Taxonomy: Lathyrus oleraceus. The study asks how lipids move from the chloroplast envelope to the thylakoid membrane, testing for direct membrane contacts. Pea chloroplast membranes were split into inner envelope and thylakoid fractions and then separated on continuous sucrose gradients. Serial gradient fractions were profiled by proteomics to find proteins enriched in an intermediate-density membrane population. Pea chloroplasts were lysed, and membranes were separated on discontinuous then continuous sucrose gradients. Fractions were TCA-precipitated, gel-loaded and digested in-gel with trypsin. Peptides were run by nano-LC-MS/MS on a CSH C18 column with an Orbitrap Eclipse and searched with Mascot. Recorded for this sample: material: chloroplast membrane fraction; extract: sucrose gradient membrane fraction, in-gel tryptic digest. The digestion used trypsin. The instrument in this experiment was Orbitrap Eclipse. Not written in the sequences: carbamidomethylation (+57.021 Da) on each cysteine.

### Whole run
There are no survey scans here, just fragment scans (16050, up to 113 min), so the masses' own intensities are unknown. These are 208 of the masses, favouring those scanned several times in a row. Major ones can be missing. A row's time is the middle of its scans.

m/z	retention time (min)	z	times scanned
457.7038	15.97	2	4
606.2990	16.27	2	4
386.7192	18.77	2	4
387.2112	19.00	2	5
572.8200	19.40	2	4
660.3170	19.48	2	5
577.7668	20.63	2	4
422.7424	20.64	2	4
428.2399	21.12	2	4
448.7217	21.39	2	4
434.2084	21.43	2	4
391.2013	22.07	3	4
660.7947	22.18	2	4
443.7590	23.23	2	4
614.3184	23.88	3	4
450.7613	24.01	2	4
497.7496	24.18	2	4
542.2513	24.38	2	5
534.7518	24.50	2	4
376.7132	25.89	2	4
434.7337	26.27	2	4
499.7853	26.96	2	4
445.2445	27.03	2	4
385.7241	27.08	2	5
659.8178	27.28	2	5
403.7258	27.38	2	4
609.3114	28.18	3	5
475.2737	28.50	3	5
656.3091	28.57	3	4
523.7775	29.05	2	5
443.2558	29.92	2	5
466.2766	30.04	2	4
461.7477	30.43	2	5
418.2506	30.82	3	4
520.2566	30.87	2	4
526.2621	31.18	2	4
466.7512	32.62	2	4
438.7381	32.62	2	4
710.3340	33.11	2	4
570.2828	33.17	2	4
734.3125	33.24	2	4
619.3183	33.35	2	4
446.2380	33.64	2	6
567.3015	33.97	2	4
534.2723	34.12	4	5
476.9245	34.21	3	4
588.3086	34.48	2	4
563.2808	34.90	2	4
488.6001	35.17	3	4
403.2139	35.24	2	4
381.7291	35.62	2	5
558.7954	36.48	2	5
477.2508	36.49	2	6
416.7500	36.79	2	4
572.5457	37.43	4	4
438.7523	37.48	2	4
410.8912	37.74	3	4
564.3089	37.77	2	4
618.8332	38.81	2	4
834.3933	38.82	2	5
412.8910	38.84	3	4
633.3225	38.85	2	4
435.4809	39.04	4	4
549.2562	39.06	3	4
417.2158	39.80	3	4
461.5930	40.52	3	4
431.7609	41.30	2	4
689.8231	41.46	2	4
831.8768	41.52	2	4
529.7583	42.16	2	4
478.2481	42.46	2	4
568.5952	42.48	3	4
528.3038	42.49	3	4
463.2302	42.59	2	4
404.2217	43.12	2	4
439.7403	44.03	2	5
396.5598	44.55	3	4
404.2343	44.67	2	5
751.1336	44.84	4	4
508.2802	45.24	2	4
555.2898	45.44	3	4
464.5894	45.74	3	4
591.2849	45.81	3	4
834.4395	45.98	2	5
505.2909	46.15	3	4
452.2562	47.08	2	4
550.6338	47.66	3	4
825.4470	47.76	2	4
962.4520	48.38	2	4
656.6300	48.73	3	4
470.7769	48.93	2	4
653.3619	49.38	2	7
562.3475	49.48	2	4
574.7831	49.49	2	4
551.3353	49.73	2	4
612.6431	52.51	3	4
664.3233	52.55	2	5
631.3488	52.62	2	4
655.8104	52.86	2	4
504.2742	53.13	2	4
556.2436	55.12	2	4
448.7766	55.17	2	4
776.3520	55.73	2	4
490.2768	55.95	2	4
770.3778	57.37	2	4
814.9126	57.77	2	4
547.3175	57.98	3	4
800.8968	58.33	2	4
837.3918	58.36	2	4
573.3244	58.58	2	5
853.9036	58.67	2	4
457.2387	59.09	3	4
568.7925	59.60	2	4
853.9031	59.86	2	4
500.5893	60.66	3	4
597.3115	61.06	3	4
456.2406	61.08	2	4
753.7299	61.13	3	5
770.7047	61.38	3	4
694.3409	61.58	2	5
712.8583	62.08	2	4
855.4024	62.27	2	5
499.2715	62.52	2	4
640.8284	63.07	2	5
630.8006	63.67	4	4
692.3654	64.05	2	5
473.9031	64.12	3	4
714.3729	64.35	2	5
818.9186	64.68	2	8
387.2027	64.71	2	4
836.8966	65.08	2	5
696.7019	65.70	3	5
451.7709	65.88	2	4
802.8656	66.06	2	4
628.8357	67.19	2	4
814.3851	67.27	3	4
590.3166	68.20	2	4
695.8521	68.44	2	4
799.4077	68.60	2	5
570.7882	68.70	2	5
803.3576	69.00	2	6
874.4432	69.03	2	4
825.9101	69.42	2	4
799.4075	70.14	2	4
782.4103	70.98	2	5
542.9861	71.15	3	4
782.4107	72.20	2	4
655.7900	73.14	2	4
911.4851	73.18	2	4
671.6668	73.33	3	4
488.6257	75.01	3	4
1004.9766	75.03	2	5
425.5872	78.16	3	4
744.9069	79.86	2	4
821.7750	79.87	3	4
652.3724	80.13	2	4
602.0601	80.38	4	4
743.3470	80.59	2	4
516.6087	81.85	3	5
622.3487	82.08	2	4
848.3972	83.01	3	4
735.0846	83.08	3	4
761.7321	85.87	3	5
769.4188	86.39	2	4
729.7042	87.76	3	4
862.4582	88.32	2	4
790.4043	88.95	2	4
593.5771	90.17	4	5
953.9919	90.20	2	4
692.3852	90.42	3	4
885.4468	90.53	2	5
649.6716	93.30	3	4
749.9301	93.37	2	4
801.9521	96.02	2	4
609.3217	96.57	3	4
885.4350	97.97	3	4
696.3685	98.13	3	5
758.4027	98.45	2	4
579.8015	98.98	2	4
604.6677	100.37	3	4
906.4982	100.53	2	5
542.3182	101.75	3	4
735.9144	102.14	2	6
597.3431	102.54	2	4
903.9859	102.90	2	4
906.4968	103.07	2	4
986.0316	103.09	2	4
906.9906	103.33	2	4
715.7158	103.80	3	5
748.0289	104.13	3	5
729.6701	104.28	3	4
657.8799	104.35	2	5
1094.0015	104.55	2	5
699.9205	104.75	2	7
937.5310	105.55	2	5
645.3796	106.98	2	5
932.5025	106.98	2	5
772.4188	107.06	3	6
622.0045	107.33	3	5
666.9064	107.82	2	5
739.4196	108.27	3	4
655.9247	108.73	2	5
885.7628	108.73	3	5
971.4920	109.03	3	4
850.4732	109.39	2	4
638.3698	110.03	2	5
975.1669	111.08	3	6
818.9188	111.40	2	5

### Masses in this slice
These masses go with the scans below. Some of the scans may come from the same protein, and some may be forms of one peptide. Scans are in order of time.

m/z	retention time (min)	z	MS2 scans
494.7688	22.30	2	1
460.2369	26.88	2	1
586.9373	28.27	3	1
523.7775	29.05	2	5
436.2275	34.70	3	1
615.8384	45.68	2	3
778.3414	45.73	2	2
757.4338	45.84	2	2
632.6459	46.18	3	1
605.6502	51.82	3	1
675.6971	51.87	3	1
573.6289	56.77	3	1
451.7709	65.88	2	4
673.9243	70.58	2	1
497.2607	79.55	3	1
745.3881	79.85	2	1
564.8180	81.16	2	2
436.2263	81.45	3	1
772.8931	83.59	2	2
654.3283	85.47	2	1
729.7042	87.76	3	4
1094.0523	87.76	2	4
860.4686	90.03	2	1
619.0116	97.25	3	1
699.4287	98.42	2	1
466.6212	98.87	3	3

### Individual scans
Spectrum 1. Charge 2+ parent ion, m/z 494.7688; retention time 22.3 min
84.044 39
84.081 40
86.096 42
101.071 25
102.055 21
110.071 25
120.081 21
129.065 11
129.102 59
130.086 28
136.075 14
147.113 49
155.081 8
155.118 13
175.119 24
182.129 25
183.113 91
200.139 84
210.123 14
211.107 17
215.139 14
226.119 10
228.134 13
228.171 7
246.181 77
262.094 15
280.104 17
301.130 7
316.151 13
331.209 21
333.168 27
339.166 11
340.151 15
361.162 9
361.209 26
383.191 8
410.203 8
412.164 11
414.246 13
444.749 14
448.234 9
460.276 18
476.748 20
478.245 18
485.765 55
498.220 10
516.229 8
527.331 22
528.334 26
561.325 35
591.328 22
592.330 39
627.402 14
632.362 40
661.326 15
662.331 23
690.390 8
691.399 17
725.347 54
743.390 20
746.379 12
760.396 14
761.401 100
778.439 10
Annotation:
147.113	y1
246.181	y2
361.209	y3
460.276	y4
561.325	y5
632.362	y6
761.401	y7
228.134	b2
129.102	y1-18
130.086	y1-17
228.171	y2-18
743.390	y7-18
210.123	b2-18
211.107	b2-17
339.166	b3-18
340.151	b3-17
410.203	b4-18
725.347	b7-18
101.071	a1
200.139	a2
485.765	parent-18^2+
316.151	int. TVD
84.044	imm E-18
84.081	imm K-17
102.055	imm E
Rank 1: QVEATVDVK
Probability correct: 0.99
Other candidates: none
Source protein: Probable alanine--tRNA ligase, chloroplastic (KIW84_050017, A0A9D5A8U8)

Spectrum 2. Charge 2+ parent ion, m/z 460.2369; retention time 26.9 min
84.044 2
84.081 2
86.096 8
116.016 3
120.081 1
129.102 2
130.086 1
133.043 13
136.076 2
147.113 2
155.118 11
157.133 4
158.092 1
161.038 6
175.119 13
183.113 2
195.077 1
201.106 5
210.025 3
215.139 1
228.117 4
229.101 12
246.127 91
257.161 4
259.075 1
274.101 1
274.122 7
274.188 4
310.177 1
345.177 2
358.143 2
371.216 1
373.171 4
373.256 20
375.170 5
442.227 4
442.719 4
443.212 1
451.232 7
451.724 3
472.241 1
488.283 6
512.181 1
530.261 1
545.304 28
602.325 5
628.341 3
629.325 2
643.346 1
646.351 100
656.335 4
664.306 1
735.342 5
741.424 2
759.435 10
Annotation:
175.119	y1
274.188	y2
373.256	y3
488.283	y4
545.304	y5
646.351	y6
759.435	y7
274.122	b2
375.170	b3
158.092	y1-17
257.161	y2-17
628.341	y6-18
629.325	y6-17
741.424	y7-18
371.216	y7-18^2+
133.043	a1
246.127	a2
451.232	parent-18^2+
451.724	parent-17^2+
215.139	int. LT
274.101	int. TGD
373.171	int. TGDV
86.096	imm L/I
Rank 1: CLTGDVVR
Probability correct: 0.99
Other candidates: none
Source protein: Protein TIC110, chloroplastic (TIC110, O24303)

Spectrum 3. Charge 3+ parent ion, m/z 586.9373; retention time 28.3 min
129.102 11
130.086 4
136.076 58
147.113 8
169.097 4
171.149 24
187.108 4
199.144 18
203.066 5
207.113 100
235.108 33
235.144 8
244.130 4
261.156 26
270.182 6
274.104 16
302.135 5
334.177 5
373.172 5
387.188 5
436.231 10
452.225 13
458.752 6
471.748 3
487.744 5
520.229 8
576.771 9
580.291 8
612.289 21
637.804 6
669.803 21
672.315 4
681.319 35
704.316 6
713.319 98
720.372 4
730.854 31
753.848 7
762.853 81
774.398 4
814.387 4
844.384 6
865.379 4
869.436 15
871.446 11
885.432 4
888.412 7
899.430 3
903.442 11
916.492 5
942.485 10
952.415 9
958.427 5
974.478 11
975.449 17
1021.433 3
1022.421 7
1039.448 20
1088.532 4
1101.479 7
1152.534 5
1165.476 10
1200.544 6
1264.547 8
Annotation:
147.113	y1
261.156	y2
865.379	y7
952.415	y8
1039.448	y9
520.229	y9^2+
1152.534	y10
576.771	y10^2+
612.289	y11^2+
669.803	y12^2+
713.319	y13^2+
762.853	y14^2+
844.384	y15^2+
235.108	b2
334.177	b3
129.102	y1-18
130.086	y1-17
244.130	y2-17
975.449	y9-64
1021.433	y9-18
1022.421	y9-17
1088.532	y10-64
580.291	y11-64^2+
637.804	y12-64^2+
681.319	y13-64^2+
704.316	y13-18^2+
730.854	y14-64^2+
753.848	y14-18^2+
207.113	a2
169.097	int. VS-18
187.108	int. VS
203.066	int. SD
274.104	int. SDA
302.135	int. VSD
373.172	int. VSDA
387.188	int. SDAL
136.076	imm Y
Rank 1: AYVSDALSSGRM[+15.9949]EDNK
Probability correct: 0.99
Other candidates: none
Source protein: Protein TIC110, chloroplastic (TIC110, O24303)

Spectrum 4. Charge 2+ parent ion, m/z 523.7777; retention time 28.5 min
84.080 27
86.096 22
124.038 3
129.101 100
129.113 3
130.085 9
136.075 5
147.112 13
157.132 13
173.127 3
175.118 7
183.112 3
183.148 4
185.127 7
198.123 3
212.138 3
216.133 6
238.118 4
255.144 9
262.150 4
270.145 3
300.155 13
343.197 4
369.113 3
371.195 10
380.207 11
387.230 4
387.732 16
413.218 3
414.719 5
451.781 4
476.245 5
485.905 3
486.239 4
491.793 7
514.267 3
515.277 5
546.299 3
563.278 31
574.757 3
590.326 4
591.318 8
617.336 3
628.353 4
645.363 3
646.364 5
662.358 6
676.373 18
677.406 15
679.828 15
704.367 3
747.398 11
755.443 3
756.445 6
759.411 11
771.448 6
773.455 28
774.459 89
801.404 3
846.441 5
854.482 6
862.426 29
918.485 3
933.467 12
Annotation:
175.118	y1
476.245	y4
563.278	y5
676.373	y6
747.398	y7
862.426	y8
933.467	y9
185.127	b2
300.155	b3
371.195	b4
157.132	a2
343.197	a4
86.096	imm L/I
129.113	imm R
Rank 1: LADAISTAER
Probability correct: 0.99
Other candidates: none
Source protein: Probable alanine--tRNA ligase, chloroplastic (KIW84_050017, A0A9D5A8U8)

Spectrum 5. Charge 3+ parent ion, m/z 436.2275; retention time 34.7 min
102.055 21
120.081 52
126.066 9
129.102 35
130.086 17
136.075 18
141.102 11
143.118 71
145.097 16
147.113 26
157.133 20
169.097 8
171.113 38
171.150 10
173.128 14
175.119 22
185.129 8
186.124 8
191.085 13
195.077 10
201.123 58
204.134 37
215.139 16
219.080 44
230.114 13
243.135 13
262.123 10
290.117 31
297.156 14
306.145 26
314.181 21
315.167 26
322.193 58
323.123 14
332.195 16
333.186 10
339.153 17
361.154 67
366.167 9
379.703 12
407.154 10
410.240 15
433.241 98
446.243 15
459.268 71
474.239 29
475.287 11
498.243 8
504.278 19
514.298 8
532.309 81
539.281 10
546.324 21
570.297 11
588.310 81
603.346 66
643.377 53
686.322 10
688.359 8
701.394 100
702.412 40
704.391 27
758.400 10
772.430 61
Annotation:
147.113	y1
204.134	y2
332.195	y3
433.241	y4
532.309	y5
603.346	y6
704.391	y7
219.080	b2
290.117	b3
361.154	b4
474.239	b5
129.102	y1-18
130.086	y1-17
186.124	y2-18
314.181	y3-18
315.167	y3-17
514.298	y5-18
297.156	b4-64
410.240	b5-64
539.281	b6-64
686.322	b7-18
191.085	a2
262.123	a3
446.243	a5
102.055	imm E
Rank 1: M[+15.9949]AAAIETAVTQGK
Probability correct: 0.99
Other candidates: none
Source protein: Protein TIC110, chloroplastic (TIC110, O24303)

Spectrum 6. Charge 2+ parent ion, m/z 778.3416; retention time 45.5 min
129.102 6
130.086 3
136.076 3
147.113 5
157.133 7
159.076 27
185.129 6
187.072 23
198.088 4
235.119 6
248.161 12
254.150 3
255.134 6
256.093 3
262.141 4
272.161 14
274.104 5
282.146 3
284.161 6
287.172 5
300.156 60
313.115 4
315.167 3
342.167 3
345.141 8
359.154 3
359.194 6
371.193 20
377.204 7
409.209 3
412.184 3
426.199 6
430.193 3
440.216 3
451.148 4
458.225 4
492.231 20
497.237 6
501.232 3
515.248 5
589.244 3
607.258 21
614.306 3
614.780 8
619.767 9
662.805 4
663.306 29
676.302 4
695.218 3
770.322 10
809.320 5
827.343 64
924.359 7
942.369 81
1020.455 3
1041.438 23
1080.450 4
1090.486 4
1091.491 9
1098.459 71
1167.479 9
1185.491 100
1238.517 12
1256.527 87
Annotation:
147.113	y1
248.161	y2
377.204	y3
492.231	y4
607.258	y5
770.322	y6
827.343	y7
942.369	y8
1041.438	y9
1098.459	y10
1185.491	y11
1256.527	y12
187.072	b2
300.156	b3
371.193	b4
458.225	b5
515.248	b6
129.102	y1-18
130.086	y1-17
359.194	y3-18
589.244	y5-18
924.359	y8-18
1080.450	y10-18
1167.479	y11-18
1238.517	y12-18
619.767	y12-18^2+
676.302	y13-18^2+
282.146	b3-18
440.216	b5-18
497.237	b6-18
159.076	a2
272.161	a3
157.133	int. AI-28
185.129	int. AI
315.167	int. ASGV
359.154	int. SGVD
451.148	int. DGYD
136.076	imm Y
Rank 1: DAIASGVDGYDDETK
Probability correct: 0.99
Other candidates: none
Source protein: Protein TIC110, chloroplastic (TIC110, O24303)

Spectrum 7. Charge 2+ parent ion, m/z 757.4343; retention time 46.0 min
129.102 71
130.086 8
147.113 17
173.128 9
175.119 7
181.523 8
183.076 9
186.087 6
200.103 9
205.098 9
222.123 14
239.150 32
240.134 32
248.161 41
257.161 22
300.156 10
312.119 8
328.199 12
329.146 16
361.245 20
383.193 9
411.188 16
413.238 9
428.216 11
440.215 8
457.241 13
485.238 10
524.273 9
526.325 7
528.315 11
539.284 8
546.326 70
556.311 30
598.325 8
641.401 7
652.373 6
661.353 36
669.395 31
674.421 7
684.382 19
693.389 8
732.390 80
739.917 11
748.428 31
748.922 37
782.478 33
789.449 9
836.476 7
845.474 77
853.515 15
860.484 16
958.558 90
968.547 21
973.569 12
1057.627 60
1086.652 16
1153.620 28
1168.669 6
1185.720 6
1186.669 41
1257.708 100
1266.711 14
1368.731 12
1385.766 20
Annotation:
147.113	y1
248.161	y2
361.245	y3
546.326	y5
661.353	y6
732.390	y7
845.474	y8
958.558	y9
1057.627	y10
1186.669	y11
1257.708	y12
1385.766	y13
693.389	y13^2+
257.161	b2
328.199	b3
457.241	b4
556.311	b5
669.395	b6
782.478	b7
853.515	b8
968.547	b9
1153.620	b11
1266.711	b12
684.382	b13^2+
129.102	y1-18
130.086	y1-17
528.315	y5-18
1168.669	y11-18
1368.731	y13-17
239.150	b2-18
240.134	b2-17
440.215	b4-17
539.284	b5-17
652.373	b6-17
641.401	a6
748.428	parent-18^2+
748.922	parent-17^2+
186.087	int. GQ
200.103	int. QA
300.156	int. AEV
329.146	int. QAE
413.238	int. AEVL
428.216	int. QAEV
Rank 1: KQAEVLLADGQLTK
Probability correct: 0.99
Other candidates: none
Source protein: Protein TIC110, chloroplastic (TIC110, O24303)

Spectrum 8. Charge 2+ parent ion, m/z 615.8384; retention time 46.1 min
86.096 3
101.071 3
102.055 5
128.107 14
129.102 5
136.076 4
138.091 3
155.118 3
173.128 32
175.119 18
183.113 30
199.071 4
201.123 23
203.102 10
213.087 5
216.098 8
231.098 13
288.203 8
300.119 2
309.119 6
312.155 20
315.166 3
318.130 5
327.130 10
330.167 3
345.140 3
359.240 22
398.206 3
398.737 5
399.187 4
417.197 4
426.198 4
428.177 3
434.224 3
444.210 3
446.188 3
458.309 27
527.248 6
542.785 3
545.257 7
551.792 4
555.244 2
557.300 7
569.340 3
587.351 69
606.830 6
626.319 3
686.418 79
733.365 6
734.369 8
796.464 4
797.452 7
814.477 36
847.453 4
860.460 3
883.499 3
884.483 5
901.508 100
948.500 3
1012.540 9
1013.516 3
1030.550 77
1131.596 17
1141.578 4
Annotation:
175.119	y1
288.203	y2
359.240	y3
458.309	y4
587.351	y5
686.418	y6
814.477	y7
901.508	y8
1030.550	y9
1131.596	y10
201.123	b2
330.167	b3
417.197	b4
545.257	b5
569.340	y5-18
796.464	y7-18
797.452	y7-17
398.737	y7-18^2+
883.499	y8-18
884.483	y8-17
1012.540	y9-18
1013.516	y9-17
557.300	y10-18^2+
183.113	b2-18
312.155	b3-18
399.187	b4-18
527.248	b5-18
626.319	b6-18
173.128	a2
606.830	parent-18^2+
203.102	int. TE-28
213.087	int. TE-18
216.098	int. SQ
231.098	int. TE
300.119	int. TES-18
315.166	int. SQV
318.130	int. TES
327.130	int. ESQ-18
345.140	int. ESQ
444.210	int. ESQV
446.188	int. TESQ
86.096	imm L/I
101.071	imm Q
102.055	imm E
Rank 1: VTESQVEVAIR
Probability correct: 0.99
Other candidates: none
Source protein: Protein TIC110, chloroplastic (TIC110, O24303)

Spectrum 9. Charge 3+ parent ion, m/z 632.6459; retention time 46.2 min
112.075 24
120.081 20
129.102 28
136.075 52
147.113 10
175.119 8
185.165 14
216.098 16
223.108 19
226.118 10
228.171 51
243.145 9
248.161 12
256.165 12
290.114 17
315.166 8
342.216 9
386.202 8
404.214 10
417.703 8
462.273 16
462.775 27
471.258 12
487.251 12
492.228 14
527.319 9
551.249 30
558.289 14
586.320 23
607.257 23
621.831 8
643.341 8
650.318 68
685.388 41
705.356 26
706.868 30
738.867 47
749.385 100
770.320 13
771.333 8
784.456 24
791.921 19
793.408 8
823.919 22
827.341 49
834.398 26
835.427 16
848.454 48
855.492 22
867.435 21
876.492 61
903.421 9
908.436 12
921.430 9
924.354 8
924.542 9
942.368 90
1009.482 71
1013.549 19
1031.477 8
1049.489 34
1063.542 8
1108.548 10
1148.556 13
Against scan 6, the neutral mass is about 340.25 Da heavier. The peaks in common include that scan's y1, y2, y4, y5, y6, y7 and y8. Shifted by that mass: that scan's b2 to 527.319 (b5 here), b6 to 855.492 (b9 here).
Annotation:
147.113	y1
248.161	y2
492.228	y4
607.257	y5
770.320	y6
827.341	y7
942.368	y8
527.319	b5
855.492	b9
129.102	y1-18
924.354	y8-18
185.165	a2
216.098	int. ASG
256.165	int. AIA
315.166	int. KDA
136.075	imm Y
Rank 1: IVKDAIASGVDGYDDETK
Probability correct: 0.99
Other candidates: none
Source protein: Protein TIC110, chloroplastic (TIC110, O24303)
Probable co-eluting peptide: NKVESFESQVVVM[+15.9949]QEK, 3+, precursor 632.98. Ions: b2 243.145, b3 342.216, y3 404.214, b4 471.258, y4 551.249, b5 558.289, y5 650.318, b6 705.356, y6 749.385, b7 834.398, y7 848.454, b8 921.430, b9 1049.489, y9 1063.542, b10 1148.556

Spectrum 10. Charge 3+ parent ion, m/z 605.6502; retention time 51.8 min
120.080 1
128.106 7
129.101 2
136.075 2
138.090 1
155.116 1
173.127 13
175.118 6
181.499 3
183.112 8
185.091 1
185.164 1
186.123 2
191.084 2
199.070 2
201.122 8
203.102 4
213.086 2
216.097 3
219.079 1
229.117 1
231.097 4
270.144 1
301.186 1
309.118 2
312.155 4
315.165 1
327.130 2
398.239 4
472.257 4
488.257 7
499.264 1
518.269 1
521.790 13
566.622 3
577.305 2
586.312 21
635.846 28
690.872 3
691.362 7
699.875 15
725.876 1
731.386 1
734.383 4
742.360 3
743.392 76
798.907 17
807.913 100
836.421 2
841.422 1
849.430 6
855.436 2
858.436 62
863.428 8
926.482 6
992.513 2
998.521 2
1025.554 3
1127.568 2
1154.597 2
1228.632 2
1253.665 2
Annotation:
175.118	y1
488.257	y4
472.257	y8^2+
521.790	y9^2+
586.312	y10^2+
635.846	y11^2+
699.875	y12^2+
743.392	y13^2+
807.913	y14^2+
858.436	y15^2+
201.122	b2
742.360	y6-17
855.436	y7-17
926.482	y8-17
1025.554	y9-17
1154.597	y10-17
577.305	y10-18^2+
1253.665	y11-17
690.872	y12-18^2+
691.362	y12-17^2+
734.383	y13-18^2+
798.907	y14-18^2+
849.430	y15-18^2+
183.112	b2-18
312.155	b3-18
173.127	a2
203.102	int. TE-28
213.086	int. TE-18
216.097	int. SQ
229.117	int. VE
231.097	int. TE
315.165	int. SQV
499.264	int. IRDN
Rank 1: VTESQVEVAIRDNAQR
Probability correct: 0.99
Other candidates: none
Source protein: Protein TIC110, chloroplastic (TIC110, O24303)

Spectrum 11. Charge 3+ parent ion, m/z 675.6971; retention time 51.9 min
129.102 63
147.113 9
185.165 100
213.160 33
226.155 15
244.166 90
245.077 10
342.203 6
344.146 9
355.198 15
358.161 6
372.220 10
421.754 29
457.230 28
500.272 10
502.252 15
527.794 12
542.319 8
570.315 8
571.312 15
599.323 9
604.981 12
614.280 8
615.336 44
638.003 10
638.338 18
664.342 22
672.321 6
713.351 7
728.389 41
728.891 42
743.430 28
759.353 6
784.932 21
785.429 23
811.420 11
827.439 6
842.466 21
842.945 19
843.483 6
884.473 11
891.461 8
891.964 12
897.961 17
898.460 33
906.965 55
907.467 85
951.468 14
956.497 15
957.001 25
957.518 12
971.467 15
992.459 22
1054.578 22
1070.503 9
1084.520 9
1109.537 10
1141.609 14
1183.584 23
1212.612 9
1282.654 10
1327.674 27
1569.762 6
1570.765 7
Annotation:
147.113	y1
244.166	y2
502.252	y4
615.336	y5
743.430	y6
372.220	y6^2+
421.754	y7^2+
957.518	y8
1054.578	y9
527.794	y9^2+
1141.609	y10
571.312	y10^2+
1327.674	y12
664.342	y12^2+
728.389	y13^2+
784.932	y14^2+
906.965	y16^2+
604.981	y16^3+
956.497	y17^2+
638.003	y17^3+
213.160	b2
342.203	b3
457.230	b4
570.315	b5
884.473	b8
1183.584	b11
1282.654	b12
891.461	b16^2+
129.102	y1-18
226.155	y2-18
355.198	y3-18
897.961	y16-18^2+
898.460	y16-17^2+
185.165	a2
542.319	a5
245.077	int. ED
344.146	int. VED
358.161	int. EDI
500.272	int. KIEE
638.338	y17^3+ 13C
728.891	y13^2+ 13C
785.429	y14^2+ 13C
891.964	b16^2+ 13C
907.467	y16^2+ 13C
957.001	y17^2+ 13C
Rank 1: LVEDIKGESPDVKIEEPK
Probability correct: 0.99
Other candidates: none
Source protein: Protein TIC110, chloroplastic (TIC110, O24303)

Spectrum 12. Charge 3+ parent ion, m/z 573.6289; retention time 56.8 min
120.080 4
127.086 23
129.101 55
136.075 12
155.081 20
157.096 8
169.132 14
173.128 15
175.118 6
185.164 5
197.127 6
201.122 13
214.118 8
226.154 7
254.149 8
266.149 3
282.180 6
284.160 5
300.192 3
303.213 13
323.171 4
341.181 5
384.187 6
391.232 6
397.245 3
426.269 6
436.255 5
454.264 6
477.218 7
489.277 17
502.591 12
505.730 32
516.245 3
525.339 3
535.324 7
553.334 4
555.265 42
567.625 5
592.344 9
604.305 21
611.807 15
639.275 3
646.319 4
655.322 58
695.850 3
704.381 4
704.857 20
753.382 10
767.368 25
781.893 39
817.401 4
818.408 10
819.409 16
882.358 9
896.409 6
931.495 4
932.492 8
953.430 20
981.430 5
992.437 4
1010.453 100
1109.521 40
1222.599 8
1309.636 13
Annotation:
303.213	y2
489.277	y4
604.305	y5
767.368	y6
384.187	y6^2+
896.409	y7
953.430	y8
477.218	y8^2+
1010.453	y9
505.730	y9^2+
1109.521	y10
555.265	y10^2+
1222.599	y11
611.807	y11^2+
1309.636	y12
655.322	y12^2+
704.857	y13^2+
753.382	y14^2+
502.591	y14^3+
781.893	y15^2+
157.096	b2
214.118	b3
992.437	y9-18
646.319	y12-18^2+
695.850	y13-18^2+
592.344	b7-18
129.101	a2
567.625	parent-18^3+
127.086	int. GP-28
155.081	int. GP
169.132	int. PV-28
173.128	int. SL-28
197.127	int. PV
201.122	int. SL
254.149	int. VGP
266.149	int. PVS-18
282.180	int. VSL-18
284.160	int. PVS
300.192	int. VSL
341.181	int. GPVS
397.245	int. PVSL
553.334	int. PVSLVG
136.075	imm Y
Rank 1: GVGPVSLVGGEYDADRK
Probability correct: 0.99
Other candidates: none
Source protein: Protein TIC110, chloroplastic (TIC110, O24303)

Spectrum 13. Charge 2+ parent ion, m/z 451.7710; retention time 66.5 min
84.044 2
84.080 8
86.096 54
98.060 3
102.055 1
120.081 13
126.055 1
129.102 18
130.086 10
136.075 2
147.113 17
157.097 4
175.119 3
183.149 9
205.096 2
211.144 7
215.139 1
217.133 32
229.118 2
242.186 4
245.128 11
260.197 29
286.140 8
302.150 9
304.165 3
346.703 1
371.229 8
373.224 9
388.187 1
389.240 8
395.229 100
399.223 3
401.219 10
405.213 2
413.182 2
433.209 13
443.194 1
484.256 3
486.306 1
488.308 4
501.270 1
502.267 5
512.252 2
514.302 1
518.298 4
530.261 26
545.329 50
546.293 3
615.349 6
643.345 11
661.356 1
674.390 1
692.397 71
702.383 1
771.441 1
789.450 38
Annotation:
147.113	y1
260.197	y2
389.240	y3
488.308	y4
545.329	y5
692.397	y6
346.703	y6^2+
789.450	y7
395.229	y7^2+
211.144	b2
514.302	b5
643.345	b6
129.102	y1-18
130.086	y1-17
242.186	y2-18
371.229	y3-18
674.390	y6-18
771.441	y7-18
183.149	a2
486.306	a5
615.349	a6
157.097	int. GV
205.096	int. FG
217.133	int. PF-28
229.118	int. VE
245.128	int. PF
286.140	int. GVE
302.150	int. PFG
304.165	int. FGV
399.223	int. GVEI
401.219	int. PFGV
433.209	int. FGVE
530.261	int. PFGVE
84.044	imm E-18
84.080	imm K-17
86.096	imm L/I
102.055	imm E
120.081	imm F
Rank 1: IPFGVEIK
Probability correct: 0.99
Other candidates: none
Source protein: Protein TIC110, chloroplastic (TIC110, O24303)

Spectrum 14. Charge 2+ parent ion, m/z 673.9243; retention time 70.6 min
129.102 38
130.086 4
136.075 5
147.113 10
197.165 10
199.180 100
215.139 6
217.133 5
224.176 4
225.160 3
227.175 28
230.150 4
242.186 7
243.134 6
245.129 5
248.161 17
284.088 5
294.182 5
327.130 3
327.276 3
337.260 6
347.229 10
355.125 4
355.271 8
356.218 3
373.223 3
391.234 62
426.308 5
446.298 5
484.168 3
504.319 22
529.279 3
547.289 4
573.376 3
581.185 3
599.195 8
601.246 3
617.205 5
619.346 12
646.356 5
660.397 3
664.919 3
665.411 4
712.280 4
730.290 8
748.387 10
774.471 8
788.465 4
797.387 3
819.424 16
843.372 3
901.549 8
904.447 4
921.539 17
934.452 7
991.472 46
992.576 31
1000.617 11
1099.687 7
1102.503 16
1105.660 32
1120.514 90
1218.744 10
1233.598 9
Annotation:
147.113	y1
248.161	y2
347.229	y3
446.298	y4
774.471	y7
921.539	y8
992.576	y9
1105.660	y10
1218.744	y11
242.186	b2
355.271	b3
426.308	b4
573.376	b5
788.465	b7
901.549	b8
1000.617	b9
1099.687	b10
129.102	y1-18
130.086	y1-17
230.150	y2-18
224.176	b2-18
225.160	b2-17
337.260	b3-18
327.276	a3
664.919	parent-18^2+
665.411	parent-17^2+
Rank 1: KLIAFNTLVVTK
Probability correct: 0.99
Other candidates: none
Source protein: Protein TIC110, chloroplastic (TIC110, O24303)
Probable co-eluting peptide: IIEGDAEDLPFK, 2+, precursor 673.85. Ions: b2 227.175, y2 294.182, b3 356.218, y3 391.234, y4 504.319, y5 619.346, y6 748.387, y7 819.424, b8 843.372, y8 934.452, y9 991.472, y10 1120.514, y11 1233.598

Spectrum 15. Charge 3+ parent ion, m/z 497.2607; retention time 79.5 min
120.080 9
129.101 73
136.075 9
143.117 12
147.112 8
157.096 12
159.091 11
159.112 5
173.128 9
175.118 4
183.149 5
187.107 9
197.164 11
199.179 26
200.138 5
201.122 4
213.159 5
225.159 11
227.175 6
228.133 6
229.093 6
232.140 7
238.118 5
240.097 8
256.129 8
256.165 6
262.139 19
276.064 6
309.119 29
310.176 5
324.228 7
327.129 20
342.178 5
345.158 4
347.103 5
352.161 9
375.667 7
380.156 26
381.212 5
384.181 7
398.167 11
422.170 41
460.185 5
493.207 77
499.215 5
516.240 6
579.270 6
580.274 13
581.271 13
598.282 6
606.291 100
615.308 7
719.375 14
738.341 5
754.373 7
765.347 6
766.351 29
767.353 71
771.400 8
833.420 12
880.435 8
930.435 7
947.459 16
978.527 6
Annotation:
147.112	y1
262.139	y2
422.170	y3
493.207	y4
606.291	y5
719.375	y6
833.420	y7
947.459	y8
157.096	b2
256.165	b3
771.400	b8
930.435	y8-17
754.373	b8-17
129.101	a2
159.112	int. VS-28
173.128	int. SL-28
187.107	int. VS
199.179	int. LL-28
200.138	int. LN-28
201.122	int. SL
227.175	int. LL
228.133	int. LN
229.093	int. NN
276.064	int. CD
342.178	int. LNN
345.158	int. LAC
347.103	int. ACD
460.185	int. LACD
Rank 1: GVVSSLNNLLACDK
Probability correct: 0.99
Other candidates: none
Source protein: a variant or close relative of Protein TIC110, chloroplastic (TIC110, O24303)

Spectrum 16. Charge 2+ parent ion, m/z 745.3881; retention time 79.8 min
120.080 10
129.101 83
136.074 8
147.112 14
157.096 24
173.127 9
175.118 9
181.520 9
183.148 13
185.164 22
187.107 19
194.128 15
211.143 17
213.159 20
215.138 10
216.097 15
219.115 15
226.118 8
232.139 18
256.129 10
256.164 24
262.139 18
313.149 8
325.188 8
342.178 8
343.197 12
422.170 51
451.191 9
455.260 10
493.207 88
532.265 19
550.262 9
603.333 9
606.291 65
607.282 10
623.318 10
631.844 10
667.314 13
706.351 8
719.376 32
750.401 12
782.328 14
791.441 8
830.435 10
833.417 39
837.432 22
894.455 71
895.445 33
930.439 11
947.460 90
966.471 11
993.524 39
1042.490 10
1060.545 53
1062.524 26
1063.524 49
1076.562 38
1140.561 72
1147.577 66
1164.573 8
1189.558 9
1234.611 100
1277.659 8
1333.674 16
Same neutral mass as scan 15, at another charge and at about the same time. Shared peaks include scan 15's y1, y2, y3, y4, y5, y6, y7 and y8.
Annotation:
147.112	y1
262.139	y2
422.170	y3
493.207	y4
606.291	y5
719.376	y6
833.417	y7
947.460	y8
1060.545	y9
1147.577	y10
1234.611	y11
1333.674	y12
157.096	b2
256.164	b3
343.197	b4
930.439	y8-17
325.188	b4-18
129.101	a2
187.107	int. VS
342.178	int. LNN
455.260	int. LNNL
Rank 1: GVVSSLNNLLACDK
Probability correct: 0.99
Other candidates: none
Source protein: a variant or close relative of Protein TIC110, chloroplastic (TIC110, O24303)

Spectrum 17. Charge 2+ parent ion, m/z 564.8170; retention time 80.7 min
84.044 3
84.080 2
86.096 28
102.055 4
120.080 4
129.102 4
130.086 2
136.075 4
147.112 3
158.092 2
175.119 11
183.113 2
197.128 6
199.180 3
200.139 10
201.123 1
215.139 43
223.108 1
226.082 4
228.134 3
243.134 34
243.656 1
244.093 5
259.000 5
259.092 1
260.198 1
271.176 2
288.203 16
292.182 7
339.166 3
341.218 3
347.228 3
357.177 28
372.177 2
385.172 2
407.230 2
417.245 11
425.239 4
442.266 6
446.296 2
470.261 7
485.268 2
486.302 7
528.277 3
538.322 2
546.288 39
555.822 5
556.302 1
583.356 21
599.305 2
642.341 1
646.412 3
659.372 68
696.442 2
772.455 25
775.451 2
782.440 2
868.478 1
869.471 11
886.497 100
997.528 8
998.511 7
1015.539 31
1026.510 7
Annotation:
175.119	y1
288.203	y2
417.245	y3
546.288	y4
659.372	y5
772.455	y6
886.497	y7
1015.539	y8
243.134	b2
357.177	b3
470.261	b4
158.092	y1-17
271.176	y2-17
528.277	y4-18
642.341	y5-17
869.471	y7-17
997.528	y8-18
998.511	y8-17
339.166	b3-18
215.139	a2
442.266	a4
556.302	parent-17^2+
200.139	int. NL-28
226.082	int. EN-18
228.134	int. NL
244.093	int. EN
259.092	int. EE
341.218	int. NLL
372.177	int. LEE
84.044	imm E-18
86.096	imm L/I
102.055	imm E
Rank 1: IENLLEELR
Probability correct: 0.99
Other candidates: none
Source protein: Probable alanine--tRNA ligase, chloroplastic (KIW84_050017, A0A9D5A8U8)

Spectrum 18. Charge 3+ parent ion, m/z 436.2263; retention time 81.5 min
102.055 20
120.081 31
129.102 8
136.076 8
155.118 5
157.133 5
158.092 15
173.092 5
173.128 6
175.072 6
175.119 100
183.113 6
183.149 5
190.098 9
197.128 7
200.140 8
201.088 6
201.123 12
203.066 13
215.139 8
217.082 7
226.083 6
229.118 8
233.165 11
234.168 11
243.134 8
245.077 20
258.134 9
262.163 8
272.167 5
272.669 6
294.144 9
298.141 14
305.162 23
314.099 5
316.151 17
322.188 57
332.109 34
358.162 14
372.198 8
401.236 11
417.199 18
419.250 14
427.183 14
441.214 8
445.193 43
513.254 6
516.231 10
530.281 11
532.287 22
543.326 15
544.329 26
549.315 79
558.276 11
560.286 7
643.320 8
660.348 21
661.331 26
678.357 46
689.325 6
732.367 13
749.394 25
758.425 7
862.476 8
Annotation:
175.119	y1
322.188	y2
549.315	y4
678.357	y5
749.394	y6
862.476	y7
201.123	b2
316.151	b3
445.193	b4
558.276	b5
158.092	y1-17
305.162	y2-17
532.287	y4-17
660.348	y5-18
661.331	y5-17
732.367	y6-17
183.113	b2-18
298.141	b3-18
427.183	b4-18
173.128	a2
417.199	a4
530.281	a5
173.092	int. AE-28
175.072	int. SD-28
201.088	int. AE
203.066	int. SD
215.139	int. EL-28
217.082	int. DE-28
243.134	int. EL
245.077	int. DE
314.099	int. SDE-18
332.109	int. SDE
358.162	int. DEL
102.055	imm E
120.081	imm F
Rank 1: LSDELAENLFR
Probability correct: 0.99
Other candidates: none
Source protein: Protein TIC110, chloroplastic (TIC110, O24303)

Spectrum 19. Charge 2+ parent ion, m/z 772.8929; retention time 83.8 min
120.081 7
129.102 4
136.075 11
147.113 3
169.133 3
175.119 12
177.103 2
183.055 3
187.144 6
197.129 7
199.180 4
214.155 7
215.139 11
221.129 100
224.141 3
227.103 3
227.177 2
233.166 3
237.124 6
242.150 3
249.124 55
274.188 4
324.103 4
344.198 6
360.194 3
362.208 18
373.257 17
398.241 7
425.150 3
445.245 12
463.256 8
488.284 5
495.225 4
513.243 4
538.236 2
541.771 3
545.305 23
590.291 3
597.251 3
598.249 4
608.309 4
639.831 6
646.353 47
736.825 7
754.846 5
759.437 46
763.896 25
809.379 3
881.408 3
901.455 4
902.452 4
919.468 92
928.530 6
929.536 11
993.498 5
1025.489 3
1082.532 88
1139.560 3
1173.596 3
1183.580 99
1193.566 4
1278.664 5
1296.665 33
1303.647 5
Relative to scan 2, the neutral mass is about 625.31 Da heavier. Recurring here: scan 2's y1, y2, y3, y4, y5, y6 and y7.
Annotation:
175.119	y1
274.188	y2
373.257	y3
488.284	y4
545.305	y5
646.353	y6
759.437	y7
919.468	y8
1082.532	y9
541.771	y9^2+
1183.580	y10
1296.665	y11
249.124	b2
362.208	b3
463.256	b4
901.455	y8-18
1278.664	y11-18
639.831	y11-18^2+
344.198	b3-18
445.245	b4-18
608.309	b5-18
221.129	a2
763.896	parent-18^2+
187.144	int. LT-28
197.129	int. LT-18
215.139	int. LT
324.103	int. YC
425.150	int. TYC
538.236	int. LTYC
120.081	imm F
136.075	imm Y
902.452	y8-18 13C
Rank 1: TFLTYCLTGDVVR
Probability correct: 0.99
Other candidates: none
Source protein: Protein TIC110, chloroplastic (TIC110, O24303)

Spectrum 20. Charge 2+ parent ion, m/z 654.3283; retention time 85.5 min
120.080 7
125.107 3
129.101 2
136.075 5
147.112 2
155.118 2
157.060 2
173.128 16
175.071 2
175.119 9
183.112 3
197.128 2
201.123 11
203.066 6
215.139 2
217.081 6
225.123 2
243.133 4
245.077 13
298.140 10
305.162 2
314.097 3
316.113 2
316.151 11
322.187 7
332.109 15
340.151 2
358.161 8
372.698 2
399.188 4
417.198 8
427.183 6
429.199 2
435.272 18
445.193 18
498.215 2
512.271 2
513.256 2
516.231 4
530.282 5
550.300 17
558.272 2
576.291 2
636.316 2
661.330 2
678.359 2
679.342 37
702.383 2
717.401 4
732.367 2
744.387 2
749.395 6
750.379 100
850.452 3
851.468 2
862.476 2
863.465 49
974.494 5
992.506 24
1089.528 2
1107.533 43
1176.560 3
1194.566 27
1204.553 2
Relative to scan 18, this peptide measures about 0.98 Da heavier. The peaks in common include that scan's b2, b3, b4, b5, y1 and y2. Moved by the same mass: that scan's y4 to 550.300, y5 to 679.342, y6 to 750.379, y7 to 863.465.
Annotation:
175.119	y1
322.187	y2
435.272	y3
550.300	y4
679.342	y5
750.379	y6
863.465	y7
992.506	y8
1107.533	y9
1194.566	y10
201.123	b2
316.151	b3
445.193	b4
558.272	b5
305.162	y2-17
661.330	y5-18
732.367	y6-18
974.494	y8-18
1089.528	y9-18
1176.560	y10-18
183.112	b2-18
298.140	b3-18
427.183	b4-18
173.128	a2
417.198	a4
530.282	a5
175.071	int. SD-28
203.066	int. SD
215.139	int. EL-28
217.081	int. DE-28
225.123	int. EL-18
243.133	int. EL
245.077	int. DE
314.097	int. SDE-18
316.113	int. AEN[+0.9840]
332.109	int. SDE
340.151	int. DEL-18
358.161	int. DEL
429.199	int. DELA
120.080	imm F
Rank 1: LSDELAEN[+0.9840]LFR
Probability correct: 0.99
Other candidates: none
Source protein: Protein TIC110, chloroplastic (TIC110, O24303)

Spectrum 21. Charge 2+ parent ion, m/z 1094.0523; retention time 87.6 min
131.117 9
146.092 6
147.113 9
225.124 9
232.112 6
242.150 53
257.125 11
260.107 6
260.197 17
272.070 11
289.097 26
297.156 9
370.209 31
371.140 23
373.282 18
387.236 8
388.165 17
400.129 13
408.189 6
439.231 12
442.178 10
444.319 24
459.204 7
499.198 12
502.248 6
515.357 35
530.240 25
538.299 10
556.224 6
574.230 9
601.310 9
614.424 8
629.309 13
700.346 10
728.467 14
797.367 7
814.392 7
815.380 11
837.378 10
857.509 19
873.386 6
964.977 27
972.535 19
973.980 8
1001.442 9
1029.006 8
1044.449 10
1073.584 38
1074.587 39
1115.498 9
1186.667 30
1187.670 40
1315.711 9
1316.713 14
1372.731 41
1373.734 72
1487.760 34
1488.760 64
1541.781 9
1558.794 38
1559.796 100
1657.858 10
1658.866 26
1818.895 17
Annotation:
147.113	y1
260.197	y2
373.282	y3
444.319	y4
515.357	y5
614.424	y6
728.467	y7
857.509	y8
972.535	y9
1073.584	y10
1186.667	y11
1315.711	y12
1372.731	y13
1487.760	y14
1558.794	y15
1657.858	y16
242.150	b2
370.209	b3
530.240	b4
629.309	b5
700.346	b6
815.380	b7
1001.442	b9
1541.781	y15-17
964.977	y18-17^2+
1029.006	y19-17^2+
225.124	b2-17
797.367	b7-18
502.248	a4
601.310	a5
232.112	int. CV-28
257.125	int. QQ
260.107	int. CV
289.097	int. QC
388.165	int. QCV
459.204	int. QCVA
1074.587	y10 13C
1187.670	y11 13C
Rank 1: LQQCVADGELTDENVAALLK
Probability correct: 0.99
Other candidates: none
Source protein: Protein TIC110, chloroplastic (TIC110, O24303)

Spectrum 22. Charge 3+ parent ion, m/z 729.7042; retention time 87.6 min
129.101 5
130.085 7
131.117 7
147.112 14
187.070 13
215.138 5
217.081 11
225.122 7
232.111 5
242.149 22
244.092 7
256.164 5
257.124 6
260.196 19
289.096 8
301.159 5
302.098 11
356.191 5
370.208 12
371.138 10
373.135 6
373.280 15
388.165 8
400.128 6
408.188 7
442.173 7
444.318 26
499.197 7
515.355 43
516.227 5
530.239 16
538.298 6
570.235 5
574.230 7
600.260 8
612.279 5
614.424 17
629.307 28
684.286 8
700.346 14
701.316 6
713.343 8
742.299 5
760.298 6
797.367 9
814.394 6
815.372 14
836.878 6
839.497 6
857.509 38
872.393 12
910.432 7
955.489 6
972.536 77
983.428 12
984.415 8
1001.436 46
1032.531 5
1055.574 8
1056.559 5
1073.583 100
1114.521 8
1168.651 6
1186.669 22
The same neutral mass as scan 21, in a different charge state and at about the same time. Shared peaks include that scan's y3, y4, y5, y6, y8, y9, y10 and y11.
Annotation:
147.112	y1
260.196	y2
373.280	y3
444.318	y4
515.355	y5
614.424	y6
857.509	y8
972.536	y9
1073.583	y10
1186.669	y11
242.149	b2
370.208	b3
530.239	b4
629.307	b5
700.346	b6
815.372	b7
872.393	b8
1001.436	b9
1114.521	b10
129.101	y1-18
130.085	y1-17
839.497	y8-18
1055.574	y10-18
1056.559	y10-17
1168.651	y11-18
225.122	b2-17
612.279	b5-17
797.367	b7-18
983.428	b9-18
984.415	b9-17
187.070	int. AD
215.138	int. LT
217.081	int. TD
244.092	int. EN
256.164	int. AAL
257.124	int. QQ
289.096	int. QC
302.098	int. DGE
356.191	int. NVAA
373.135	int. ADGE
388.165	int. QCV
Rank 1: LQQCVADGELTDENVAALLK
Probability correct: 0.99
Other candidates: none
Source protein: Protein TIC110, chloroplastic (TIC110, O24303)

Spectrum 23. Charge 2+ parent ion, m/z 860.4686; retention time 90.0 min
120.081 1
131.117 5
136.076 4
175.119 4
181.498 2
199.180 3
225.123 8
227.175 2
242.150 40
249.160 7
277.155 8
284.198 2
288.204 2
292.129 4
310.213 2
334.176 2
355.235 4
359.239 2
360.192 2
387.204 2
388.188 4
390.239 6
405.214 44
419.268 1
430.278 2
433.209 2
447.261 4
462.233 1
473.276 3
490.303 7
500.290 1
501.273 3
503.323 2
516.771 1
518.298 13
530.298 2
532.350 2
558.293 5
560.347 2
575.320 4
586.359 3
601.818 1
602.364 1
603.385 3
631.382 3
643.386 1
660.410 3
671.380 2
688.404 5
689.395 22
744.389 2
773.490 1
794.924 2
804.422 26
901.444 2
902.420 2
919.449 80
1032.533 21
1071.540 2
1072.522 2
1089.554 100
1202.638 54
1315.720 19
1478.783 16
Annotation:
175.119	y1
288.204	y2
359.239	y3
430.278	y4
602.364	y6
689.395	y7
804.422	y8
919.449	y9
1032.533	y10
516.771	y10^2+
1089.554	y11
1202.638	y12
601.818	y12^2+
1315.720	y13
1478.783	y14
242.150	b2
405.214	b3
518.298	b4
631.382	b5
688.404	b6
901.444	y9-18
902.420	y9-17
1071.540	y11-18
1072.522	y11-17
794.924	y15-18^2+
225.123	b2-17
387.204	b3-18
388.188	b3-17
500.290	b4-18
501.273	b4-17
671.380	b6-17
490.303	a4
603.385	a5
660.410	a6
199.180	int. LL-28
227.175	int. LL
249.160	int. YL-28
277.155	int. YL
284.198	int. LLG
292.129	int. QY
390.239	int. YLL
447.261	int. YLLG
136.076	imm Y
Rank 1: LQYLLGIN[+0.9840]DSTAAALR
Probability correct: 0.99
Other candidates: none
Source protein: Protein TIC110, chloroplastic (TIC110, O24303)

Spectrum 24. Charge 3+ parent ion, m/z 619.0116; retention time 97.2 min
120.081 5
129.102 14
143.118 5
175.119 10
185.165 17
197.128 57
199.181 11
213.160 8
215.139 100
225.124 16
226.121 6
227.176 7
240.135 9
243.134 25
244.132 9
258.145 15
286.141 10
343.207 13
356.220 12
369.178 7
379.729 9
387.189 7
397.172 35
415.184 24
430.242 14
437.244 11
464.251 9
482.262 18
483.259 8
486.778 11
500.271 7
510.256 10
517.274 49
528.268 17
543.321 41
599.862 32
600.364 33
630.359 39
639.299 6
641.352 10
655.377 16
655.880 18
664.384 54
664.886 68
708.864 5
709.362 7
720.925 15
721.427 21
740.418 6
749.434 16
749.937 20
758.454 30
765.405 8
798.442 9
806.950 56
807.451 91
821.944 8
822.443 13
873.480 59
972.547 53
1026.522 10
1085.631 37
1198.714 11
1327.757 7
Annotation:
175.119	y1
343.207	y3
430.242	y4
517.274	y5
630.359	y6
758.454	y7
379.729	y7^2+
873.480	y8
437.244	y8^2+
972.547	y9
486.778	y9^2+
1085.631	y10
543.321	y10^2+
1198.714	y11
599.862	y11^2+
1327.757	y12
664.384	y12^2+
720.925	y13^2+
749.434	y14^2+
806.950	y15^2+
243.134	b2
415.184	b4
528.268	b5
655.377	y12-18^2+
798.442	y15-17^2+
225.124	b2-18
397.172	b4-18
510.256	b5-18
639.299	b6-18
215.139	a2
387.189	a4
500.271	a5
185.165	int. LV-28
199.181	int. IL-28
213.160	int. LV
227.176	int. IL
244.132	int. DK
286.141	int. LN[+0.9840]G
356.220	int. IEI
600.364	y11^2+ 13C
655.880	y12-18^2+ 13C
664.886	y12^2+ 13C
721.427	y13^2+ 13C
749.937	y14^2+ 13C
807.451	y15^2+ 13C
Rank 1: ELN[+0.9840]GIEILVDKLSSPAR
Probability correct: 0.98
Other candidates: none
Source protein: Protein TIC110, chloroplastic (TIC110, O24303)

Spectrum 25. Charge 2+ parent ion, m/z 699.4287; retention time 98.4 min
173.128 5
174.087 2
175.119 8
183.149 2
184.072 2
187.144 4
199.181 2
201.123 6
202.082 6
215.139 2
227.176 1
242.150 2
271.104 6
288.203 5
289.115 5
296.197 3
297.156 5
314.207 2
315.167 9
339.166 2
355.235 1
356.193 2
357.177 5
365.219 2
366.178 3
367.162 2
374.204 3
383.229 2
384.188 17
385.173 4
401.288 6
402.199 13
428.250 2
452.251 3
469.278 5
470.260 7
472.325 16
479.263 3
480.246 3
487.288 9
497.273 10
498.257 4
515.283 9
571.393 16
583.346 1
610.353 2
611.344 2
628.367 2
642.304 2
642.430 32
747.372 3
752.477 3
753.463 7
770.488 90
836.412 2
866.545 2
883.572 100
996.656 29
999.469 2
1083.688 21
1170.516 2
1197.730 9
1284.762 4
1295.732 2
Annotation:
175.119	y1
288.203	y2
401.288	y3
472.325	y4
571.393	y5
642.430	y6
770.488	y7
883.572	y8
996.656	y9
1083.688	y10
1197.730	y11
1284.762	y12
201.123	b2
315.167	b3
402.199	b4
515.283	b5
628.367	b6
753.463	y7-17
866.545	y8-17
297.156	b3-18
384.188	b4-18
385.173	b4-17
497.273	b5-18
498.257	b5-17
610.353	b6-18
611.344	b6-17
173.128	a2
374.204	a4
487.288	a5
174.087	int. SN-28
184.072	int. SN-18
199.181	int. LI-28
202.082	int. SN
227.176	int. LI
242.150	int. IQ
271.104	int. SNS-18
289.115	int. SNS
296.197	int. SLI-18
314.207	int. SLI
355.235	int. LIQ
428.250	int. NSLI
Rank 1: LSNSLIQAVALLR
Probability correct: 0.99
Other candidates: none
Source protein: Protein TIC110, chloroplastic (TIC110, O24303)

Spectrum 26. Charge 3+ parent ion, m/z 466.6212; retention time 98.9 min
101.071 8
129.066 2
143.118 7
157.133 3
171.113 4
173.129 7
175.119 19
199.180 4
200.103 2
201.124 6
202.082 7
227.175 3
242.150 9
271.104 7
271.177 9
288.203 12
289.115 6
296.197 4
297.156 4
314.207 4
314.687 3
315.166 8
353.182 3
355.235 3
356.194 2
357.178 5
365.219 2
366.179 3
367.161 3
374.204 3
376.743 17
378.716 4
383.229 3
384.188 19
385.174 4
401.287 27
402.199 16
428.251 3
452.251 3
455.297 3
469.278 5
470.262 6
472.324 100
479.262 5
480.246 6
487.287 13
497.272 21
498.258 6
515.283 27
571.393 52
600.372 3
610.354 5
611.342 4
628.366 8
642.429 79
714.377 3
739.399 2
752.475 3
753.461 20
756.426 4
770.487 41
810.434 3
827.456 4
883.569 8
The same neutral mass as scan 25, in a different charge state and at about the same time. Recurring here: scan 25's y1, y2, y3, y4, y5, y6, y7 and y8.
Annotation:
175.119	y1
288.203	y2
401.287	y3
472.324	y4
571.393	y5
642.429	y6
770.487	y7
883.569	y8
201.124	b2
315.166	b3
402.199	b4
515.283	b5
628.366	b6
756.426	b7
827.456	b8
271.177	y2-17
455.297	y4-17
753.461	y7-17
297.156	b3-18
384.188	b4-18
385.174	b4-17
497.272	b5-18
498.258	b5-17
610.354	b6-18
611.342	b6-17
739.399	b7-17
810.434	b8-17
173.129	a2
374.204	a4
487.287	a5
600.372	a6
143.118	int. AV-28
171.113	int. AV
199.180	int. LI-28
200.103	int. QA
202.082	int. SN
227.175	int. LI
242.150	int. IQ
271.104	int. SNS-18
289.115	int. SNS
296.197	int. SLI-18
314.207	int. SLI
355.235	int. LIQ
428.251	int. NSLI
101.071	imm Q
Rank 1: LSNSLIQAVALLR
Probability correct: 0.99
Other candidates: none
Source protein: Protein TIC110, chloroplastic (TIC110, O24303)

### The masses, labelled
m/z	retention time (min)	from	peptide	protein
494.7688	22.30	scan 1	QVEATVDVK	Probable alanine--tRNA ligase, chloroplastic (A0A9D5A8U8)
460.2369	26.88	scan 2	CLTGDVVR	TIC110
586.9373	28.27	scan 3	AYVSDALSSGRM[+15.9949]EDNK	TIC110
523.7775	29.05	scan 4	LADAISTAER	Probable alanine--tRNA ligase, chloroplastic (A0A9D5A8U8)
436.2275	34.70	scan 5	M[+15.9949]AAAIETAVTQGK	TIC110
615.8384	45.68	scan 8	VTESQVEVAIR	TIC110
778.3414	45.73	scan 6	DAIASGVDGYDDETK	TIC110
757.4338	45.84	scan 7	KQAEVLLADGQLTK	TIC110
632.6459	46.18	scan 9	IVKDAIASGVDGYDDETK	TIC110
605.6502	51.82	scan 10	VTESQVEVAIRDNAQR	TIC110
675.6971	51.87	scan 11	LVEDIKGESPDVKIEEPK	TIC110
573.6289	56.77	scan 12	GVGPVSLVGGEYDADRK	TIC110
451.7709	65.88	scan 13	IPFGVEIK	TIC110
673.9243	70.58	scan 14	KLIAFNTLVVTK	TIC110
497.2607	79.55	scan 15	GVVSSLNNLLACDK	a variant or close relative of TIC110
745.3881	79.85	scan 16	GVVSSLNNLLACDK	a variant or close relative of TIC110
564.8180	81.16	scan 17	IENLLEELR	Probable alanine--tRNA ligase, chloroplastic (A0A9D5A8U8)
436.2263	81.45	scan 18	LSDELAENLFR	TIC110
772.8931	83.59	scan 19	TFLTYCLTGDVVR	TIC110
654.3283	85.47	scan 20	LSDELAEN[+0.9840]LFR	TIC110
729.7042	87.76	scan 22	LQQCVADGELTDENVAALLK	TIC110
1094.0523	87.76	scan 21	LQQCVADGELTDENVAALLK	TIC110
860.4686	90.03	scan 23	LQYLLGIN[+0.9840]DSTAAALR	TIC110
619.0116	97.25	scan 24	ELN[+0.9840]GIEILVDKLSSPAR	TIC110
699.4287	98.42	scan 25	LSNSLIQAVALLR	TIC110
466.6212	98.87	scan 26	LSNSLIQAVALLR	TIC110

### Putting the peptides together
- Scans 1, 4 and 17: 3 peptides of Probable alanine--tRNA ligase, chloroplastic (KIW84_050017, A0A9D5A8U8). These scans cover residues 447-456, 631-639 and 816-824 of its 970 residues.
- Scans 2, 3, 5, 6, 7, 8, 9, 10, 11, 12, 13, 14, 15, 16, 18, 19, 20, 21, 22, 23, 24, 25 and 26: 19 peptides of Protein TIC110, chloroplastic (TIC110, O24303) or of its close relatives.